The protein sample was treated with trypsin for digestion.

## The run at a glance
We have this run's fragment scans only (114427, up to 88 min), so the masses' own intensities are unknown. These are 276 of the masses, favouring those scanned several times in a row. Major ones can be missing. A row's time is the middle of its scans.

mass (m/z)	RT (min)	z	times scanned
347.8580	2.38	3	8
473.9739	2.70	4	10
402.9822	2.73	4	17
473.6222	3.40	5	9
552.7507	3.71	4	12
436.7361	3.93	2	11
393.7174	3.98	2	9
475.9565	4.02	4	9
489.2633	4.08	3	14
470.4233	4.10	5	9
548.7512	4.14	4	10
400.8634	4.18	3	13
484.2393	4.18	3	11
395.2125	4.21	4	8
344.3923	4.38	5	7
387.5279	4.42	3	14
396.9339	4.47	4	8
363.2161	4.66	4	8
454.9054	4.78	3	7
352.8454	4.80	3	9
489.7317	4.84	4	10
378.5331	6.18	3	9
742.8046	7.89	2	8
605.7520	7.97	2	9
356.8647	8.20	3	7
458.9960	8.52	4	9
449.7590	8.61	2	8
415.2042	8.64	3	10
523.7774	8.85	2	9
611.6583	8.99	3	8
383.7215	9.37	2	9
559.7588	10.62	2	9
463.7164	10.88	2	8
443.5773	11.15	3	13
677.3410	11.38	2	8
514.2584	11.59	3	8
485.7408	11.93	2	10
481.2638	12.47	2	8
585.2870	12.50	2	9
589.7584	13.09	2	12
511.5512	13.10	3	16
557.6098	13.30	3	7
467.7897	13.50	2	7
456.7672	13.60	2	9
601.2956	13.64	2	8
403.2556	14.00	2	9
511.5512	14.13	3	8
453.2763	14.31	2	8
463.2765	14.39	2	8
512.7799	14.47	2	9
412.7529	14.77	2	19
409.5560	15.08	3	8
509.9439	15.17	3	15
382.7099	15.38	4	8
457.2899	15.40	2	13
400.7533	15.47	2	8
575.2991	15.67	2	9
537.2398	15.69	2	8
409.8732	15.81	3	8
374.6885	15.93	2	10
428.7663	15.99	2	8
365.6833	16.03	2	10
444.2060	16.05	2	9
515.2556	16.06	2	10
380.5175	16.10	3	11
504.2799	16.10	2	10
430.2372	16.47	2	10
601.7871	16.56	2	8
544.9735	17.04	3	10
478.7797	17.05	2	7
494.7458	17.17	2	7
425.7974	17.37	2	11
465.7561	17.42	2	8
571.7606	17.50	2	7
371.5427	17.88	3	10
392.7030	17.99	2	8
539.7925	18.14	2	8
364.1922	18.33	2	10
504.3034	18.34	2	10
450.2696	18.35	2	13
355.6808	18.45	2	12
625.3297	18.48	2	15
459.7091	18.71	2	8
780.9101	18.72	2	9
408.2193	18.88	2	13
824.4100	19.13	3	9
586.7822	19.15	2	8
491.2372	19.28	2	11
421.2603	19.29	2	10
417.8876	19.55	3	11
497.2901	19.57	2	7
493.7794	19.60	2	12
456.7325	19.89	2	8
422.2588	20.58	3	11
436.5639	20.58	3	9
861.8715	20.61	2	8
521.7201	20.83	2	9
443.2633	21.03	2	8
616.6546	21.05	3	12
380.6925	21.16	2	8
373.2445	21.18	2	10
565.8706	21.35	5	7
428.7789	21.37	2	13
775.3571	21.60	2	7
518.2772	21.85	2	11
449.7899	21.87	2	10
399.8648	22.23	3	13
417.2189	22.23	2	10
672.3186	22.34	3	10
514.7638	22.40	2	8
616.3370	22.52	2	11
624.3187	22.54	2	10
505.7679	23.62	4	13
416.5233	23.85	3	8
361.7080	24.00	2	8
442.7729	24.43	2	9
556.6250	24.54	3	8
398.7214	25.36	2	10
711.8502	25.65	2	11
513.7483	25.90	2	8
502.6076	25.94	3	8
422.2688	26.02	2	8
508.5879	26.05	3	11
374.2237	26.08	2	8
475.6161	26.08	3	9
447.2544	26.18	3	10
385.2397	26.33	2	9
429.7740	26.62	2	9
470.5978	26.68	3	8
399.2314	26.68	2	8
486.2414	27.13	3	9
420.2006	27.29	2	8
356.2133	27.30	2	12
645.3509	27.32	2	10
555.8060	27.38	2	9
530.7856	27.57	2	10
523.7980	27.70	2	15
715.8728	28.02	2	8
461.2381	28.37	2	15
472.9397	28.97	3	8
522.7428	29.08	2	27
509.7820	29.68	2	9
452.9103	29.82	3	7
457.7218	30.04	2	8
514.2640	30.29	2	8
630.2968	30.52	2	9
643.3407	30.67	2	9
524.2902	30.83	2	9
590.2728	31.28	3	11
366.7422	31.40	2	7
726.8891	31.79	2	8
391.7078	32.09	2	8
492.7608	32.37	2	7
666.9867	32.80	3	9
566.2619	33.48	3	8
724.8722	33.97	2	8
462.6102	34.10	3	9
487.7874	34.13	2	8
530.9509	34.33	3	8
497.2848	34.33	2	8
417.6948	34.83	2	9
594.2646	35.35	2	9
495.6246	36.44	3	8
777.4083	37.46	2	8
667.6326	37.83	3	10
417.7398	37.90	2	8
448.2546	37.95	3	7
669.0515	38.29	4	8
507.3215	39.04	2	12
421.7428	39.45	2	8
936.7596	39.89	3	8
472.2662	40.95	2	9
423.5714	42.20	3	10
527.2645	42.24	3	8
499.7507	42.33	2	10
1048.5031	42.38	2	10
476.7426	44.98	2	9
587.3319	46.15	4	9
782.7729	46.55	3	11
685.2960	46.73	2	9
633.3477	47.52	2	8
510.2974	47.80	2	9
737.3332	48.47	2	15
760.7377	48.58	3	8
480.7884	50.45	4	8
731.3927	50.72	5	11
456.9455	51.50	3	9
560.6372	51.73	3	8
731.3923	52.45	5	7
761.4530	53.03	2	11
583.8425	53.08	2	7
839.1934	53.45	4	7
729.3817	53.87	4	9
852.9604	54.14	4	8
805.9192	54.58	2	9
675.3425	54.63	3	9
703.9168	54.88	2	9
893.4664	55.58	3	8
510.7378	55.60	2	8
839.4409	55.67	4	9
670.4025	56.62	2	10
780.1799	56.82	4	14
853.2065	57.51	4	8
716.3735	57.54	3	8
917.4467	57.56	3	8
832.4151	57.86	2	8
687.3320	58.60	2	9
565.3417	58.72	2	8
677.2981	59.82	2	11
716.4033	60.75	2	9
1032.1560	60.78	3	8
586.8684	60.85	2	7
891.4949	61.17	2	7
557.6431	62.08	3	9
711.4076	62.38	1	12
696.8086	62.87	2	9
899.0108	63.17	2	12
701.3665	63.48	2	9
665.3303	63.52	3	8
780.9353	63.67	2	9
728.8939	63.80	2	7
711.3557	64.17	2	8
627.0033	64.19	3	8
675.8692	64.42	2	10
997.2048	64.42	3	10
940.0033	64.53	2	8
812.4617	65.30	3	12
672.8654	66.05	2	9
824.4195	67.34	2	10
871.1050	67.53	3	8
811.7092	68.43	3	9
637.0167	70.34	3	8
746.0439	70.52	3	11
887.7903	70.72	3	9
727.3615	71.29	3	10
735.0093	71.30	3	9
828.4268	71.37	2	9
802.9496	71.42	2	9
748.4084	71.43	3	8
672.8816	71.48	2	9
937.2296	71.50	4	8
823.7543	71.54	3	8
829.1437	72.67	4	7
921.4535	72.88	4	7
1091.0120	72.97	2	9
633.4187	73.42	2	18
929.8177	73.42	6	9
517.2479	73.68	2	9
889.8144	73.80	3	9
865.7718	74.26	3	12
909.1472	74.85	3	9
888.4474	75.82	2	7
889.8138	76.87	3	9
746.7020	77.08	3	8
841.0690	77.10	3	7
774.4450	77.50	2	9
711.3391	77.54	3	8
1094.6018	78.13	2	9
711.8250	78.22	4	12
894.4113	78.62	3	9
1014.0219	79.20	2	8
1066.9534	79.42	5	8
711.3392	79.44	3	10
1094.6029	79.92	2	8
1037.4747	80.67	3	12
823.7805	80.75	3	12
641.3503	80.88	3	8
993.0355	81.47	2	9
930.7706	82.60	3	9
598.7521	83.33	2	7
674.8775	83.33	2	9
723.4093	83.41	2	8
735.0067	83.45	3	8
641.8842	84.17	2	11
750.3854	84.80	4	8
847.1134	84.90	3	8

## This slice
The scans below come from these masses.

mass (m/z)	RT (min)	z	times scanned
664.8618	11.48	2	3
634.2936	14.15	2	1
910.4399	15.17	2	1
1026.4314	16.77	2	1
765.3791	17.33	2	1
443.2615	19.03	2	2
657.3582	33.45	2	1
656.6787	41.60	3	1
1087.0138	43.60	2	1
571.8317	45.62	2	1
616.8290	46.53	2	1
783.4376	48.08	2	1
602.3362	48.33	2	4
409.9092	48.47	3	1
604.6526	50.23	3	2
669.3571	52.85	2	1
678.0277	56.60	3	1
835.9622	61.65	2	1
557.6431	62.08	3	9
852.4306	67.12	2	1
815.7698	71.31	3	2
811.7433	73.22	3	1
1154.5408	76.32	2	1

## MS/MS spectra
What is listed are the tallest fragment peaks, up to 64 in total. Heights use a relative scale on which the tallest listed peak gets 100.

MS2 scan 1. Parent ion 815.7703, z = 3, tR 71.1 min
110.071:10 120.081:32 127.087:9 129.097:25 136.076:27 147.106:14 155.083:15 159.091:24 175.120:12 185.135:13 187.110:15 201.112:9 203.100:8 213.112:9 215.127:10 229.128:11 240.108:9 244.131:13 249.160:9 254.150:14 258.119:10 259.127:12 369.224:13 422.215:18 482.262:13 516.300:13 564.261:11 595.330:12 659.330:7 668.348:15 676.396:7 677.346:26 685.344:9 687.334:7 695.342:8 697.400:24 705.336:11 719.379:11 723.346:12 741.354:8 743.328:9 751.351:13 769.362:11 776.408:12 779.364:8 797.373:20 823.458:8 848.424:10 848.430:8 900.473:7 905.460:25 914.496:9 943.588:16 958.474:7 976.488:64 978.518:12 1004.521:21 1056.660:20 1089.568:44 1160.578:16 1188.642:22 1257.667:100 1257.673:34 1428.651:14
Possible peptides:
  ANHVPTVEQLVPGVVEVLEGSGSK (confidence 0.90)
Assigned peaks:
110.071: imm H
203.100: b4-NH3++
254.150: int. VPG
422.215: b4
482.262: int. PGVVE
564.261: y6
659.330: y7-H2O
677.346: y7
719.379: b7
776.408: y8
848.424: b8
905.460: y9
958.474: b9-H2O
976.488: b9
1004.521: y10
1089.568: b10
1188.642: b11
1257.667: y13

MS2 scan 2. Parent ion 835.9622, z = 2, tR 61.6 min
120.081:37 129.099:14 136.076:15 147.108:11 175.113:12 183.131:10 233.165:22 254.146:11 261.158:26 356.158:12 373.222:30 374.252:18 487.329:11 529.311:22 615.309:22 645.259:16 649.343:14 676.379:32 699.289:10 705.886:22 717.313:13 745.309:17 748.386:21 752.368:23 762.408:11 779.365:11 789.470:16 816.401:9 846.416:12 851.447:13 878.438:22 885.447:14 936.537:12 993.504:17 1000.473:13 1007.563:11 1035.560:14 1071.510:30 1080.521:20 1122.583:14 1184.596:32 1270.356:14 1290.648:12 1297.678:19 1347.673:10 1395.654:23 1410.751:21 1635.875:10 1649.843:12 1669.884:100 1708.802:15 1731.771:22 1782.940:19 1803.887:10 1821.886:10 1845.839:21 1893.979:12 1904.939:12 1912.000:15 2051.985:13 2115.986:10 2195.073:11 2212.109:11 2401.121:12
Possible peptides:
  FILLLADHPDFELK (confidence 0.99)
Assigned peaks:
120.081: imm F
233.165: a2
261.158: b2
487.329: b4
649.343: y11++
705.886: y12++
748.386: y6
885.447: y7
1000.473: y8
1071.510: y9
1184.596: y10
1297.678: y11
1410.751: y12

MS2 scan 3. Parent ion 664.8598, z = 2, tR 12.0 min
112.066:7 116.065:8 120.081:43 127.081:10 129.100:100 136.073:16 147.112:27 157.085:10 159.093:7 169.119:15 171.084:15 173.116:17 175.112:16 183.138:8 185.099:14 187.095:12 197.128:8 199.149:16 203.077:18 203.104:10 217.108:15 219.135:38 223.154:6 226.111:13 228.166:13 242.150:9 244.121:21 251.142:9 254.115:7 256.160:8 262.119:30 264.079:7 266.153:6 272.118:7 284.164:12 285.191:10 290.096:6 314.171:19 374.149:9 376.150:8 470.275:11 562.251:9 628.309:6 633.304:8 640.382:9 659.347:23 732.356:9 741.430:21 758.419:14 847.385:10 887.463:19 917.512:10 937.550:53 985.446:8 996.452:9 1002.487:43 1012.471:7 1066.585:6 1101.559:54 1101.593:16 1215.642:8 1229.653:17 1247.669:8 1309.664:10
Possible peptides:
  VKVDEVGGEALGR (confidence 0.90)
Assigned peaks:
659.347: y7
758.419: y8
887.463: y9
1002.487: y10
1101.559: y11
1229.653: y12

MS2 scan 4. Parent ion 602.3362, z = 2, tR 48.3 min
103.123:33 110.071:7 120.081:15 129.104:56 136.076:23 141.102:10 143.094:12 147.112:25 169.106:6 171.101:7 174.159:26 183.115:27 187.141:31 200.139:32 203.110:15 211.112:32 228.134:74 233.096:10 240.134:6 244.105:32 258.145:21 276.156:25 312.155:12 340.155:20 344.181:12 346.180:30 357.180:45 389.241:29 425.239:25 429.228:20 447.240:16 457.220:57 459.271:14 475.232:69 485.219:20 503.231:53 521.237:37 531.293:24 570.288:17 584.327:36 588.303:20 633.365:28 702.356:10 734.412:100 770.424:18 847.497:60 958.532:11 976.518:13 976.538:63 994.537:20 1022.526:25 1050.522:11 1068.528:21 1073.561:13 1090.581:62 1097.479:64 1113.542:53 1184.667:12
Possible peptides:
  INELTMLIEK (confidence 0.99)
Assigned peaks:
129.104: y1-H2O
147.112: y1
200.139: a2
228.134: b2
258.145: y2-H2O
276.156: y2
340.155: b3-NH3
344.181: int. ELT
346.180: int. LTM
357.180: b3
389.241: y3
633.365: y5
702.356: b6
734.412: y6
847.497: y7
958.532: y8-H2O
976.538: y8
1073.561: y9-NH3
1090.581: y9

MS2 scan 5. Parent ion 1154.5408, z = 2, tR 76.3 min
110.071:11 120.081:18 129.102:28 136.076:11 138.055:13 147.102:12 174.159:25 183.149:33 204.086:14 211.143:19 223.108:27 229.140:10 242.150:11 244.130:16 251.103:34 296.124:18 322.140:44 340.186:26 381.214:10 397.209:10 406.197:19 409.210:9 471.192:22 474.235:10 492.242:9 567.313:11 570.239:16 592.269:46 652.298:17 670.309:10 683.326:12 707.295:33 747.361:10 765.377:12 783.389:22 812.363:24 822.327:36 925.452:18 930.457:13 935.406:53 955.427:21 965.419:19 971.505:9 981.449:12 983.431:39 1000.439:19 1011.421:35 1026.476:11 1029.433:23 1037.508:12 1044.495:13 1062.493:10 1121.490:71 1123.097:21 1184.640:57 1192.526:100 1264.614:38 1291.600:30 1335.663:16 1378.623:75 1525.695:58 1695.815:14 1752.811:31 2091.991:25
Possible peptides:
  ESPIEGGLFSVAWLDDGEGSSR (confidence 0.99)
Assigned peaks:
120.081: imm F
183.149: int. PI-CO
211.143: int. PI
296.124: b3-H2O
340.186: int. PIE
397.209: int. PIEG
409.210: b4-H2O
567.313: int. PIEGGL
592.269: y6
652.298: b7-H2O
670.309: b7
707.295: y7
765.377: b8-H2O
783.389: b8
822.327: y8
930.457: b9
935.406: y9
1037.508: y20-H2O++
1121.490: y10
1192.526: y11
1291.600: y12
1378.623: y13
1525.695: y14
1695.815: y16
1752.811: y17
2091.991: y20

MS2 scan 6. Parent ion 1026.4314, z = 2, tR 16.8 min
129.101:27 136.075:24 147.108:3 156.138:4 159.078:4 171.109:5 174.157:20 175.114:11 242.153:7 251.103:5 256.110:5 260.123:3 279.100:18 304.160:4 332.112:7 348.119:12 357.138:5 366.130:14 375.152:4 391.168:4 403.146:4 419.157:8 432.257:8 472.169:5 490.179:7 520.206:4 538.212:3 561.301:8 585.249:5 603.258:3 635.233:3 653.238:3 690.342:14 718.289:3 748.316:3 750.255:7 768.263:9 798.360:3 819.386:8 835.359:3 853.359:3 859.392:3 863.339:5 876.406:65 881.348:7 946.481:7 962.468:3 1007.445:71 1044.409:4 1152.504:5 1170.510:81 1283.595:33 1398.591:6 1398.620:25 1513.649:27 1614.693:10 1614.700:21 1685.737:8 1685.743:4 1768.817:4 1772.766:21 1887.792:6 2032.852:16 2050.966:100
Possible peptides:
  YDSATDDLYMGEEEKER selected as M+1 (confidence 0.99)
Assigned peaks:
136.075: imm Y
159.078: int. SA
251.103: a2
260.123: int. SAT
279.100: b2
304.160: y2
332.112: int. TDD
348.119: b3-H2O
366.130: b3
375.152: int. DSAT
403.146: int. ATDD
419.157: b4-H2O
432.257: y3
520.206: b5-H2O
538.212: b5
561.301: y4
635.233: b6-H2O
653.238: b6
690.342: y5
748.316: y12-H2O++
750.255: b7-H2O
768.263: b7
819.386: y6
853.359: a8
863.339: b8-H2O
876.406: y7
881.348: b8
1007.445: y8
1044.409: b9
1152.504: y9-H2O
1170.510: y9
1283.595: y10
1398.620: y11
1513.649: y12
1614.693: y13
1685.737: y14
1772.766: y15
1887.792: y16

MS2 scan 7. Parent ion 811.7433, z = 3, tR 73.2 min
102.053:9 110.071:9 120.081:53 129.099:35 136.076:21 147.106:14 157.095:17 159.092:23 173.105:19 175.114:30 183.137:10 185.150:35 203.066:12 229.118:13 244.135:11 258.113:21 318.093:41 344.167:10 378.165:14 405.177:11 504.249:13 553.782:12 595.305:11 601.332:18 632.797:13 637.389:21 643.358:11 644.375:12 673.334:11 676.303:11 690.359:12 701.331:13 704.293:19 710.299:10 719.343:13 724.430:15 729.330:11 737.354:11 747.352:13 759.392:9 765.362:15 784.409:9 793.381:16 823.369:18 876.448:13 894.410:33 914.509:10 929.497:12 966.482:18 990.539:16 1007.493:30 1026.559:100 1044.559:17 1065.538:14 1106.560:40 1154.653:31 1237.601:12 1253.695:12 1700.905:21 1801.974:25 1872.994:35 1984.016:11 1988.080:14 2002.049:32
Possible peptides:
  SDDLEATWNFVKPGIDQILDR selected as M+1 (confidence 0.99)
Assigned peaks:
120.081: imm F
159.092: imm W
203.066: b2
318.093: b3
644.375: y5
759.392: y6
929.497: y8
1026.559: y9
1106.560: y19-H2O++
1154.653: y10
1700.905: y14
1801.974: y15
1872.994: y16
1984.016: y17-H2O
2002.049: y17

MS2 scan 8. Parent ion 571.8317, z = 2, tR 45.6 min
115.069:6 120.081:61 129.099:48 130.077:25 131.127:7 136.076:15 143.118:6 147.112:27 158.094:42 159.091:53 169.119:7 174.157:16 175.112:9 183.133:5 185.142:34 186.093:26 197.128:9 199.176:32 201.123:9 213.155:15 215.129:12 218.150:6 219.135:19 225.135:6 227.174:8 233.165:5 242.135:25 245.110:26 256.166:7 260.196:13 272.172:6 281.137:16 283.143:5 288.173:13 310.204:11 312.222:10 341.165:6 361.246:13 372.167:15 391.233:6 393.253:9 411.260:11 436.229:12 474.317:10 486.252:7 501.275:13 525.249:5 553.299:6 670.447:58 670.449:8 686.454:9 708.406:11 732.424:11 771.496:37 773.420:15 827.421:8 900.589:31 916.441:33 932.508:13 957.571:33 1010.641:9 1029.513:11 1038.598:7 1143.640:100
Possible peptides:
  NAWTPVITLK (confidence 0.90)
Assigned peaks:
147.112: y1
158.094: a2
159.091: imm W
260.196: y2
361.246: y3
372.167: b3
411.260: int. TPVI
670.449: y6
771.496: y7
957.571: y8

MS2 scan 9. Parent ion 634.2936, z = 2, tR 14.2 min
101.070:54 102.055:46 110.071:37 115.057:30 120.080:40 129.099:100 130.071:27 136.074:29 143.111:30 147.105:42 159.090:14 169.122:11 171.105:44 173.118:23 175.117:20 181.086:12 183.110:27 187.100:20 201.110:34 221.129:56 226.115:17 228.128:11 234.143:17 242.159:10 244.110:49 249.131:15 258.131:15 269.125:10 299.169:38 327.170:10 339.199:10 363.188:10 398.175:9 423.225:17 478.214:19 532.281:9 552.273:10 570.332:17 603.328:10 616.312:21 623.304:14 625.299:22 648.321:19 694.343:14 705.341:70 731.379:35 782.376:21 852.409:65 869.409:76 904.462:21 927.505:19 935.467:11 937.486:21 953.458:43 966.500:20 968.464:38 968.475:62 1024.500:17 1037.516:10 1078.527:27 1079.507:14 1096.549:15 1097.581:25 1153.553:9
Possible peptides:
  GGEATFGGIDESK (confidence 0.99)
Assigned peaks:
102.055: imm E
120.080: imm F
234.143: y2
363.188: y3
478.214: y4
648.321: y6
705.341: y7
852.409: y8
953.458: y9
1024.500: y10

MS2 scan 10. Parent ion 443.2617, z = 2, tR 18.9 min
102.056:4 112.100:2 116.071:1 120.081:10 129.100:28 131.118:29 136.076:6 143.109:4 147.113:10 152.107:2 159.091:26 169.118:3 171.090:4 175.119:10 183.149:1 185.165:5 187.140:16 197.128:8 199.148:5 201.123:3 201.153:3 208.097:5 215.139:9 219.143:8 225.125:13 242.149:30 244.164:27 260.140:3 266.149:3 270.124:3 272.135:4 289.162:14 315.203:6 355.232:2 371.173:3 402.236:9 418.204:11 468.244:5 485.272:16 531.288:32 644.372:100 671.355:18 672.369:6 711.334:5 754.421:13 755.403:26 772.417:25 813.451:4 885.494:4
Possible peptides:
  LQLLENR (confidence 0.99)
Assigned peaks:
102.056: imm E
175.119: y1
225.125: b2-NH3
242.149: b2
266.149: y4++
272.135: y2-NH3
289.162: y2
355.232: b3
418.204: y3
531.288: y4
644.372: y5
754.421: y6-H2O
755.403: y6-NH3
772.417: y6

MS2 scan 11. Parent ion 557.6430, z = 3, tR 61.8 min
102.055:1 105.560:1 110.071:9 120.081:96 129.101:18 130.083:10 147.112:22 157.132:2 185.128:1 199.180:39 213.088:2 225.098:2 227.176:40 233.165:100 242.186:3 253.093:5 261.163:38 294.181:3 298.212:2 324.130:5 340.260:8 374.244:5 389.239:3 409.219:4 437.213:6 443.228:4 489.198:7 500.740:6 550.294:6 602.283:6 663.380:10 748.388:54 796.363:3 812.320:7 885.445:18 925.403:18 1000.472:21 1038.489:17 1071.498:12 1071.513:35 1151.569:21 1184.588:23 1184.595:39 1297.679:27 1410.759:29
The same neutral mass as scan 2, at another charge and at about the same time. The peaks in common include scan 2's b2, y6, y7, y8, y9, y10, y11 and y12.
Possible peptides:
  FILLLADHPDFELK (confidence 0.99)
Assigned peaks:
102.055: imm E
110.071: imm H
120.081: imm F
129.101: y1-H2O
147.112: y1
157.132: int. LA-CO
185.128: int. LA
199.180: int. IL-CO
213.088: int. PD
225.098: int. DH-CO
227.176: int. IL
233.165: a2
242.186: y2-H2O
253.093: int. DH
261.163: b2
298.212: int. LLA
324.130: int. ADH
340.260: int. ILL
374.244: b3
389.239: y3
437.213: int. LADH
443.228: y7++
489.198: int. PDFE
500.740: y8++
602.283: int. PDFEL
748.388: y6
885.445: y7
1000.472: y8
1071.513: y9
1184.595: y10
1297.679: y11
1410.759: y12

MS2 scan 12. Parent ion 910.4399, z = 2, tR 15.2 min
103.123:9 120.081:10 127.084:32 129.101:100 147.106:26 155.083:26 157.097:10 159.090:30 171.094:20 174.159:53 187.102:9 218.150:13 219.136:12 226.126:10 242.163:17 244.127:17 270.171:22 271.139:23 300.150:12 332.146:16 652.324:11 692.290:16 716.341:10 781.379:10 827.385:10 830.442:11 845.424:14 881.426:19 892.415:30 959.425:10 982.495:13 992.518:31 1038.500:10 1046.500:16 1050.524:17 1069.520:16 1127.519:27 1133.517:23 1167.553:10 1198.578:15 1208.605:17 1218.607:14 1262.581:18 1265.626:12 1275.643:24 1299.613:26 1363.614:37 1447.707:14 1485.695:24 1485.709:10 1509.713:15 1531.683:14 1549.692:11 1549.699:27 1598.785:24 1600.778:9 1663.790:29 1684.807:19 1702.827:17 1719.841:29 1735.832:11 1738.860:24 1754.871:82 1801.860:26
Possible peptides:
  GVIWTESHQESSM[Oxidation]LAK selected as M+1 (confidence 0.99)
Assigned peaks:
129.101: a2
157.097: b2
159.090: imm W
218.150: y2
652.324: y6
781.379: y7
881.426: y15++
892.415: b8-H2O
982.495: y9-CH4SO
1038.500: b9
1046.500: y9
1069.520: y10-CH4SO
1133.517: y10
1167.553: b10
1262.581: y11
1299.613: y12-CH4SO
1363.614: y12
1485.695: y13-CH4SO
1531.683: y13-H2O
1549.692: y13
1598.785: y14-CH4SO

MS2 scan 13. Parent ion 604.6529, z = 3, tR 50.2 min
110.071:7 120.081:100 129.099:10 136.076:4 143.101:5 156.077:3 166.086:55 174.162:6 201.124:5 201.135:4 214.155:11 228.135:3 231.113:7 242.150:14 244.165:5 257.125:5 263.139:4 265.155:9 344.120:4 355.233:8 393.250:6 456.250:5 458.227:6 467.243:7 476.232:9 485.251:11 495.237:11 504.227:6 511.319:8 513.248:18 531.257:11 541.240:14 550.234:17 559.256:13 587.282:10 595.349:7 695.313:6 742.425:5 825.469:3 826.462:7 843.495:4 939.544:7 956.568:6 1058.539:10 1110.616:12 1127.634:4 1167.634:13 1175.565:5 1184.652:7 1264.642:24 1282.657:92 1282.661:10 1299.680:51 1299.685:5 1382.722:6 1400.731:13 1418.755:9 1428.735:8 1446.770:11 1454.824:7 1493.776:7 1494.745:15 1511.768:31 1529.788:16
Possible peptides: no peptide assigned

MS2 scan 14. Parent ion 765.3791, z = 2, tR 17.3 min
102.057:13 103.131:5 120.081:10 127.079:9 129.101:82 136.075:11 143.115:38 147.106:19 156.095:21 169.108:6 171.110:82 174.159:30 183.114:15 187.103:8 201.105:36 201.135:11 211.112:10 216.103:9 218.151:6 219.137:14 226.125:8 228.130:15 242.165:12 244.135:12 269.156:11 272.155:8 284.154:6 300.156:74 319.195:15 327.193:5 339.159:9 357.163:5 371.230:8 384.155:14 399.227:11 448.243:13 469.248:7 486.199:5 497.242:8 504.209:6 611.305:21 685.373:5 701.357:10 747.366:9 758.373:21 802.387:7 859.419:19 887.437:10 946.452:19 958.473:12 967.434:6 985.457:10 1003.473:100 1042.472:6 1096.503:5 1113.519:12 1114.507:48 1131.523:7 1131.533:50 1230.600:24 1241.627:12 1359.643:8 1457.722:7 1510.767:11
Possible peptides:
  VAEVQGSTFYETAK (confidence 0.99)
Assigned peaks:
102.057: imm E
120.081: imm F
129.101: y1-H2O
136.075: imm Y
143.115: a2
218.151: y2
300.156: b3
319.195: y3
371.230: a4
399.227: b4
448.243: y4
611.305: y5
758.373: y6
859.419: y7
946.452: y8
985.457: y9-H2O
1003.473: y9
1113.519: y10-H2O
1114.507: y10-NH3
1131.533: y10
1230.600: y11
1359.643: y12

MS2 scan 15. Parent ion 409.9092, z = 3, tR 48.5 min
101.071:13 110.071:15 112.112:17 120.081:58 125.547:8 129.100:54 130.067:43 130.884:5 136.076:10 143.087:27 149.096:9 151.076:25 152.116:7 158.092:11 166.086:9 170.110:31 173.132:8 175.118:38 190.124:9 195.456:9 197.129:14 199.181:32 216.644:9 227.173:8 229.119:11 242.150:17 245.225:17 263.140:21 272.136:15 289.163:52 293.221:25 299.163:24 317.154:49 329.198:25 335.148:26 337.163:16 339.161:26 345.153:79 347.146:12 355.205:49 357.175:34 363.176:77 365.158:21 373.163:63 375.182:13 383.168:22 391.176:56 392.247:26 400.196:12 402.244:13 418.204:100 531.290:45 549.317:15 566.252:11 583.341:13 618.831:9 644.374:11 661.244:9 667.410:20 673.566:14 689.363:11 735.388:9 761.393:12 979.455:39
Possible peptides:
  LIQLDLIENR selected as M+1 (confidence 0.99)
Assigned peaks:
101.071: imm Q
158.092: y1-NH3
175.118: y1
199.181: a2
227.173: b2
272.136: y2-NH3
289.163: y2
357.175: int. QLD
400.196: y3-H2O
418.204: y3
531.290: y4
583.341: b5
644.374: y5

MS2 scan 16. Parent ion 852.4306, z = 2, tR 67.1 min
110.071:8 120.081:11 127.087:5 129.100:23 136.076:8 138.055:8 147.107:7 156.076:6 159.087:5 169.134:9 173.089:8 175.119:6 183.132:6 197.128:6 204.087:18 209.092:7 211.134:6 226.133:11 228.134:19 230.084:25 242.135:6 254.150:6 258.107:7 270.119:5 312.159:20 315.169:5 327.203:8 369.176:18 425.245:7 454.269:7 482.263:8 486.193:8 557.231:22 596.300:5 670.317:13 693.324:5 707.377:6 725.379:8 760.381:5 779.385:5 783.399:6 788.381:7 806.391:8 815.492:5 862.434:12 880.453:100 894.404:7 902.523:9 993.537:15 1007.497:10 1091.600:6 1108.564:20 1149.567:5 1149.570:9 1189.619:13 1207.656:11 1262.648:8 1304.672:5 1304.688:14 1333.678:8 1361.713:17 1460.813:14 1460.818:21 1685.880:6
Possible peptides:
  DGGLGPVDIPLIADTNH (confidence 0.99)
Assigned peaks:
110.071: imm H
156.076: y1
169.134: int. PV-CO
197.128: int. PV
228.134: int. GGL
254.150: int. GPV
270.119: y2
369.176: int. GPVD
486.193: y4
557.231: y5
596.300: b7
670.317: y6
693.324: b8-H2O
783.399: y7
806.391: b9-H2O
862.434: y8-H2O
880.453: y8
993.537: y9
1108.564: y10
1189.619: y11-H2O
1304.688: y12
1333.678: b14
1361.713: y13

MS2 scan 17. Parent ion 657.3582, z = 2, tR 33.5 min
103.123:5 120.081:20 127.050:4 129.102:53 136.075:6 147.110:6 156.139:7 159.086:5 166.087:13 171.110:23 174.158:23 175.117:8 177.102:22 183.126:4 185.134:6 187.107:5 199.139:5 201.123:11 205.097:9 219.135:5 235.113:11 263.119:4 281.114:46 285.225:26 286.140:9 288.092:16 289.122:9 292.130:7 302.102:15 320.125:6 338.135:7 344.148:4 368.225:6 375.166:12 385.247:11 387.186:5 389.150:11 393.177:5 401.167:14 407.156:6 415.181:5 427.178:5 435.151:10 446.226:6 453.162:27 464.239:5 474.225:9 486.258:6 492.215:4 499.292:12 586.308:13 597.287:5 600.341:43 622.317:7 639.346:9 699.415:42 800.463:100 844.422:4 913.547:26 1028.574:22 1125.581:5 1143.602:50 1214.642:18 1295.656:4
Possible peptides:
  VADDLTVTNPLR (confidence 0.99)
Assigned peaks:
175.117: y1
201.123: int. TV
286.140: b3
344.148: int. DDL
368.225: y3-NH3
401.167: b4
415.181: int. ADDL
597.287: b6-H2O
600.341: y5
699.415: y6
800.463: y7
913.547: y8
1028.574: y9
1125.581: y10-H2O
1143.602: y10
1214.642: y11

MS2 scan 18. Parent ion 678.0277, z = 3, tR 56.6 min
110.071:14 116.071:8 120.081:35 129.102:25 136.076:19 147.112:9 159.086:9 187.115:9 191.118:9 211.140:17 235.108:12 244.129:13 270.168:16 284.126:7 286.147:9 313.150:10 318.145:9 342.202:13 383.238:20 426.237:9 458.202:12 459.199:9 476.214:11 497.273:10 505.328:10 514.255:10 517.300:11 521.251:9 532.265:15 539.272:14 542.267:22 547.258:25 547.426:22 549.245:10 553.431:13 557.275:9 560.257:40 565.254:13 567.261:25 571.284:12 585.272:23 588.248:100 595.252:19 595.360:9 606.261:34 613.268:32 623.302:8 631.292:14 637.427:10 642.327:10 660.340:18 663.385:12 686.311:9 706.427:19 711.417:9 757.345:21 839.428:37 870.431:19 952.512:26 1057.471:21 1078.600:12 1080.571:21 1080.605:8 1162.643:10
Possible peptides:
  KDGGLGPVDIPLIADTNHSL (confidence 0.90)
Assigned peaks:
110.071: imm H
244.129: b2
284.126: b3-NH3
286.147: y5++
571.284: y5
686.311: y6
757.345: y7
839.428: b9
870.431: y8
952.512: b10
1080.571: y10
1162.643: b12

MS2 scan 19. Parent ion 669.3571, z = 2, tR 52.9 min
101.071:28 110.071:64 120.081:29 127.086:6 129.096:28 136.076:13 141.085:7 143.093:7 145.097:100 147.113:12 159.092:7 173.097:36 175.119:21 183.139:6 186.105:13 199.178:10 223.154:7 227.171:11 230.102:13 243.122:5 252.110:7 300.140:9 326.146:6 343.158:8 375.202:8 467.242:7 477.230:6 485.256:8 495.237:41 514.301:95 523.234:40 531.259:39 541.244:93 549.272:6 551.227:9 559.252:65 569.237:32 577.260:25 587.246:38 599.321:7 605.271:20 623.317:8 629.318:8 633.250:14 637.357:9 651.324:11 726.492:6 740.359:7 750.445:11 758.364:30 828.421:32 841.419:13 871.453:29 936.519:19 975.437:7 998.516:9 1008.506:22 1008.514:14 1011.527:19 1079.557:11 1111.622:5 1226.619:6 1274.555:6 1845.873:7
Possible peptides:
  TATQWLIDYVK (confidence 0.45)
Assigned peaks:
101.071: imm Q
136.076: imm Y
145.097: a2
147.113: y1
159.092: imm W
637.357: y5
750.445: y6
936.519: y7

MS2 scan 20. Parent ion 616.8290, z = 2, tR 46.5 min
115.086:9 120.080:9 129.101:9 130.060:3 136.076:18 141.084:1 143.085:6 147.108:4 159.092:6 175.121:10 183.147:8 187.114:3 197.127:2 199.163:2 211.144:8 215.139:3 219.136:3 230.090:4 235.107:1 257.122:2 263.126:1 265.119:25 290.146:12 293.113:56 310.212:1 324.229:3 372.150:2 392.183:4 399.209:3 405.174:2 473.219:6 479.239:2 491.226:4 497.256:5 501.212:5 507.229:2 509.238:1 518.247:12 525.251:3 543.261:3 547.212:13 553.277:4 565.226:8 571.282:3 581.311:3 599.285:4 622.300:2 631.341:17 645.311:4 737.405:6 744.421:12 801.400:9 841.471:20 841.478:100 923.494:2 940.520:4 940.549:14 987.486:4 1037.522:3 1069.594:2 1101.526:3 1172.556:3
Possible peptides:
  YEVPLIIDDR (confidence 0.99)
Assigned peaks:
136.076: imm Y
175.121: y1
197.127: int. VP
211.144: int. PL
265.119: a2
290.146: y2
293.113: b2
310.212: int. VPL
324.229: int. PLI
392.183: b3
405.174: y3
631.341: y5
744.421: y6
841.478: y7
940.549: y8
1069.594: y9
Probable second peptide in the scan: AANDSFAANWGVM[Oxidation]VSHR [z=3] - b3 257.122, b4 372.150, y3 399.209, y5 645.311, y7 801.400, y8 987.486, y9 1101.526

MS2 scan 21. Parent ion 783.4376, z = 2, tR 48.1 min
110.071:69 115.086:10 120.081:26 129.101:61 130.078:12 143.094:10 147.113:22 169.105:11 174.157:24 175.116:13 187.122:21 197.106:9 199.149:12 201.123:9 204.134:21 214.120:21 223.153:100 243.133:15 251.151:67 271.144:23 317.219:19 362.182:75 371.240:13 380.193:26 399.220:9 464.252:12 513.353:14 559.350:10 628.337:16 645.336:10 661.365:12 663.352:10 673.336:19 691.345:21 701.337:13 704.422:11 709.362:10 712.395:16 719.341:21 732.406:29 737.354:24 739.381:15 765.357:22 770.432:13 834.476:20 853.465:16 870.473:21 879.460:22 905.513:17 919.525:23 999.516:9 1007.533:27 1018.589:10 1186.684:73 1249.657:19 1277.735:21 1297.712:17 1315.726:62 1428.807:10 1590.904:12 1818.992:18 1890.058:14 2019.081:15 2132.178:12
Possible peptides:
  HIEPALAFQLELGK (confidence 0.99)
Assigned peaks:
110.071: imm H
120.081: imm F
129.101: y1-H2O
147.113: y1
204.134: y2
223.153: a2
243.133: int. IE
251.151: b2
317.219: y3
362.182: b3-H2O
380.193: b3
559.350: y5
661.365: b6
732.406: b7
834.476: y7
905.513: y8
1007.533: b9
1018.589: y9
1186.684: y11
1249.657: b11
1297.712: y12-H2O
1315.726: y12
1428.807: y13

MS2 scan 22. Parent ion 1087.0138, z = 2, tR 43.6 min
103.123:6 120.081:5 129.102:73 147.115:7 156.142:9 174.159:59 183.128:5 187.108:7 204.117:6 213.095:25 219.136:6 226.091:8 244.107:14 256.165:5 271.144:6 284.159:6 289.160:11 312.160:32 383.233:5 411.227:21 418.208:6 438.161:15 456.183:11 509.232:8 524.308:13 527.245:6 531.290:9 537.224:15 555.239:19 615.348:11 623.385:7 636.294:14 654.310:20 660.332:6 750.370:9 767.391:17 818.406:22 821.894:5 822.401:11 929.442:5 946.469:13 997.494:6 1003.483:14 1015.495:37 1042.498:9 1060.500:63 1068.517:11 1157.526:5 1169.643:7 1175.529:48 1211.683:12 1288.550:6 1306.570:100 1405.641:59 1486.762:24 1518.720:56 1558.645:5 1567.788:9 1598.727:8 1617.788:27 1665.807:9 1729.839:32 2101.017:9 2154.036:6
Possible peptides:
  ENPDVVLVMDGGQGTELENR selected as M+1 (confidence 0.99)
Assigned peaks:
289.160: y2
411.227: int. PDVV
418.208: y3
438.161: b4-H2O
524.308: int. PDVVL
527.245: a5
531.290: y4
537.224: b5-H2O
555.239: b5
636.294: b6-H2O
654.310: b6
660.332: y5
750.370: b7-NH3
767.391: b7
818.406: y7
929.442: y8-NH3
946.469: y8
997.494: b9
1003.483: y9
1042.498: y10-H2O
1060.500: y10
1157.526: y11-H2O
1175.529: y11
1288.550: y12-H2O
1306.570: y12
1405.641: y13
1518.720: y14
1617.788: y15

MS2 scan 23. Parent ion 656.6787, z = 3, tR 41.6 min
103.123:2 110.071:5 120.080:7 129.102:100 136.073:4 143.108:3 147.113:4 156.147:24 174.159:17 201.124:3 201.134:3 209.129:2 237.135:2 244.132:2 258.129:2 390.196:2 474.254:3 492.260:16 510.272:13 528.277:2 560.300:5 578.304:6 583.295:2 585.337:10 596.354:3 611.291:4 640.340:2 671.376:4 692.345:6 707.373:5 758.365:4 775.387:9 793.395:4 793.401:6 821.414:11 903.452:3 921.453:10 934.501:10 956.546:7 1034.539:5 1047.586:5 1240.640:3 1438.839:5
Possible peptides:
  HVNLNNTQIINFVANEK (confidence 0.99)
Assigned peaks:
110.071: imm H
120.080: imm F
129.102: y1-H2O
147.113: y1
237.135: b2
390.196: y3
560.300: y5
578.304: b5
692.345: b6
707.373: y6
775.387: b7-H2O
793.395: b7
821.414: y7
903.452: b8-H2O
921.453: b8
934.501: y8
1034.539: b9
1047.586: y9

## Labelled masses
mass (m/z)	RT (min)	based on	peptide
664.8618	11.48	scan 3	VKVDEVGGEALGR
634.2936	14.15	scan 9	GGEATFGGIDESK
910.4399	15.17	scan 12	GVIWTESHQESSM[Oxidation]LAK selected as M+1
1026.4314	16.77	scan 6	YDSATDDLYMGEEEKER selected as M+1
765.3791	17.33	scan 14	VAEVQGSTFYETAK
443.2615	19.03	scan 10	LQLLENR
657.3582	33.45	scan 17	VADDLTVTNPLR
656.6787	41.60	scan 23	HVNLNNTQIINFVANEK
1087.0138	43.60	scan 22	ENPDVVLVMDGGQGTELENR selected as M+1
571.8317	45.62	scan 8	NAWTPVITLK
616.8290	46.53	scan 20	YEVPLIIDDR
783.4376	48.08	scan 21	HIEPALAFQLELGK
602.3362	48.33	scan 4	INELTMLIEK
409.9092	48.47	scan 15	LIQLDLIENR selected as M+1
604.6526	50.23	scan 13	no label
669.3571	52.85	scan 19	TATQWLIDYVK (only a guess)
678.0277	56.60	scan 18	KDGGLGPVDIPLIADTNHSL
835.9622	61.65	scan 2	FILLLADHPDFELK
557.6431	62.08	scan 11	FILLLADHPDFELK
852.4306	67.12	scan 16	DGGLGPVDIPLIADTNH
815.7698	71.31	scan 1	ANHVPTVEQLVPGVVEVLEGSGSK
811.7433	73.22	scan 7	SDDLEATWNFVKPGIDQILDR selected as M+1
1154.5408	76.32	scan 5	ESPIEGGLFSVAWLDDGEGSSR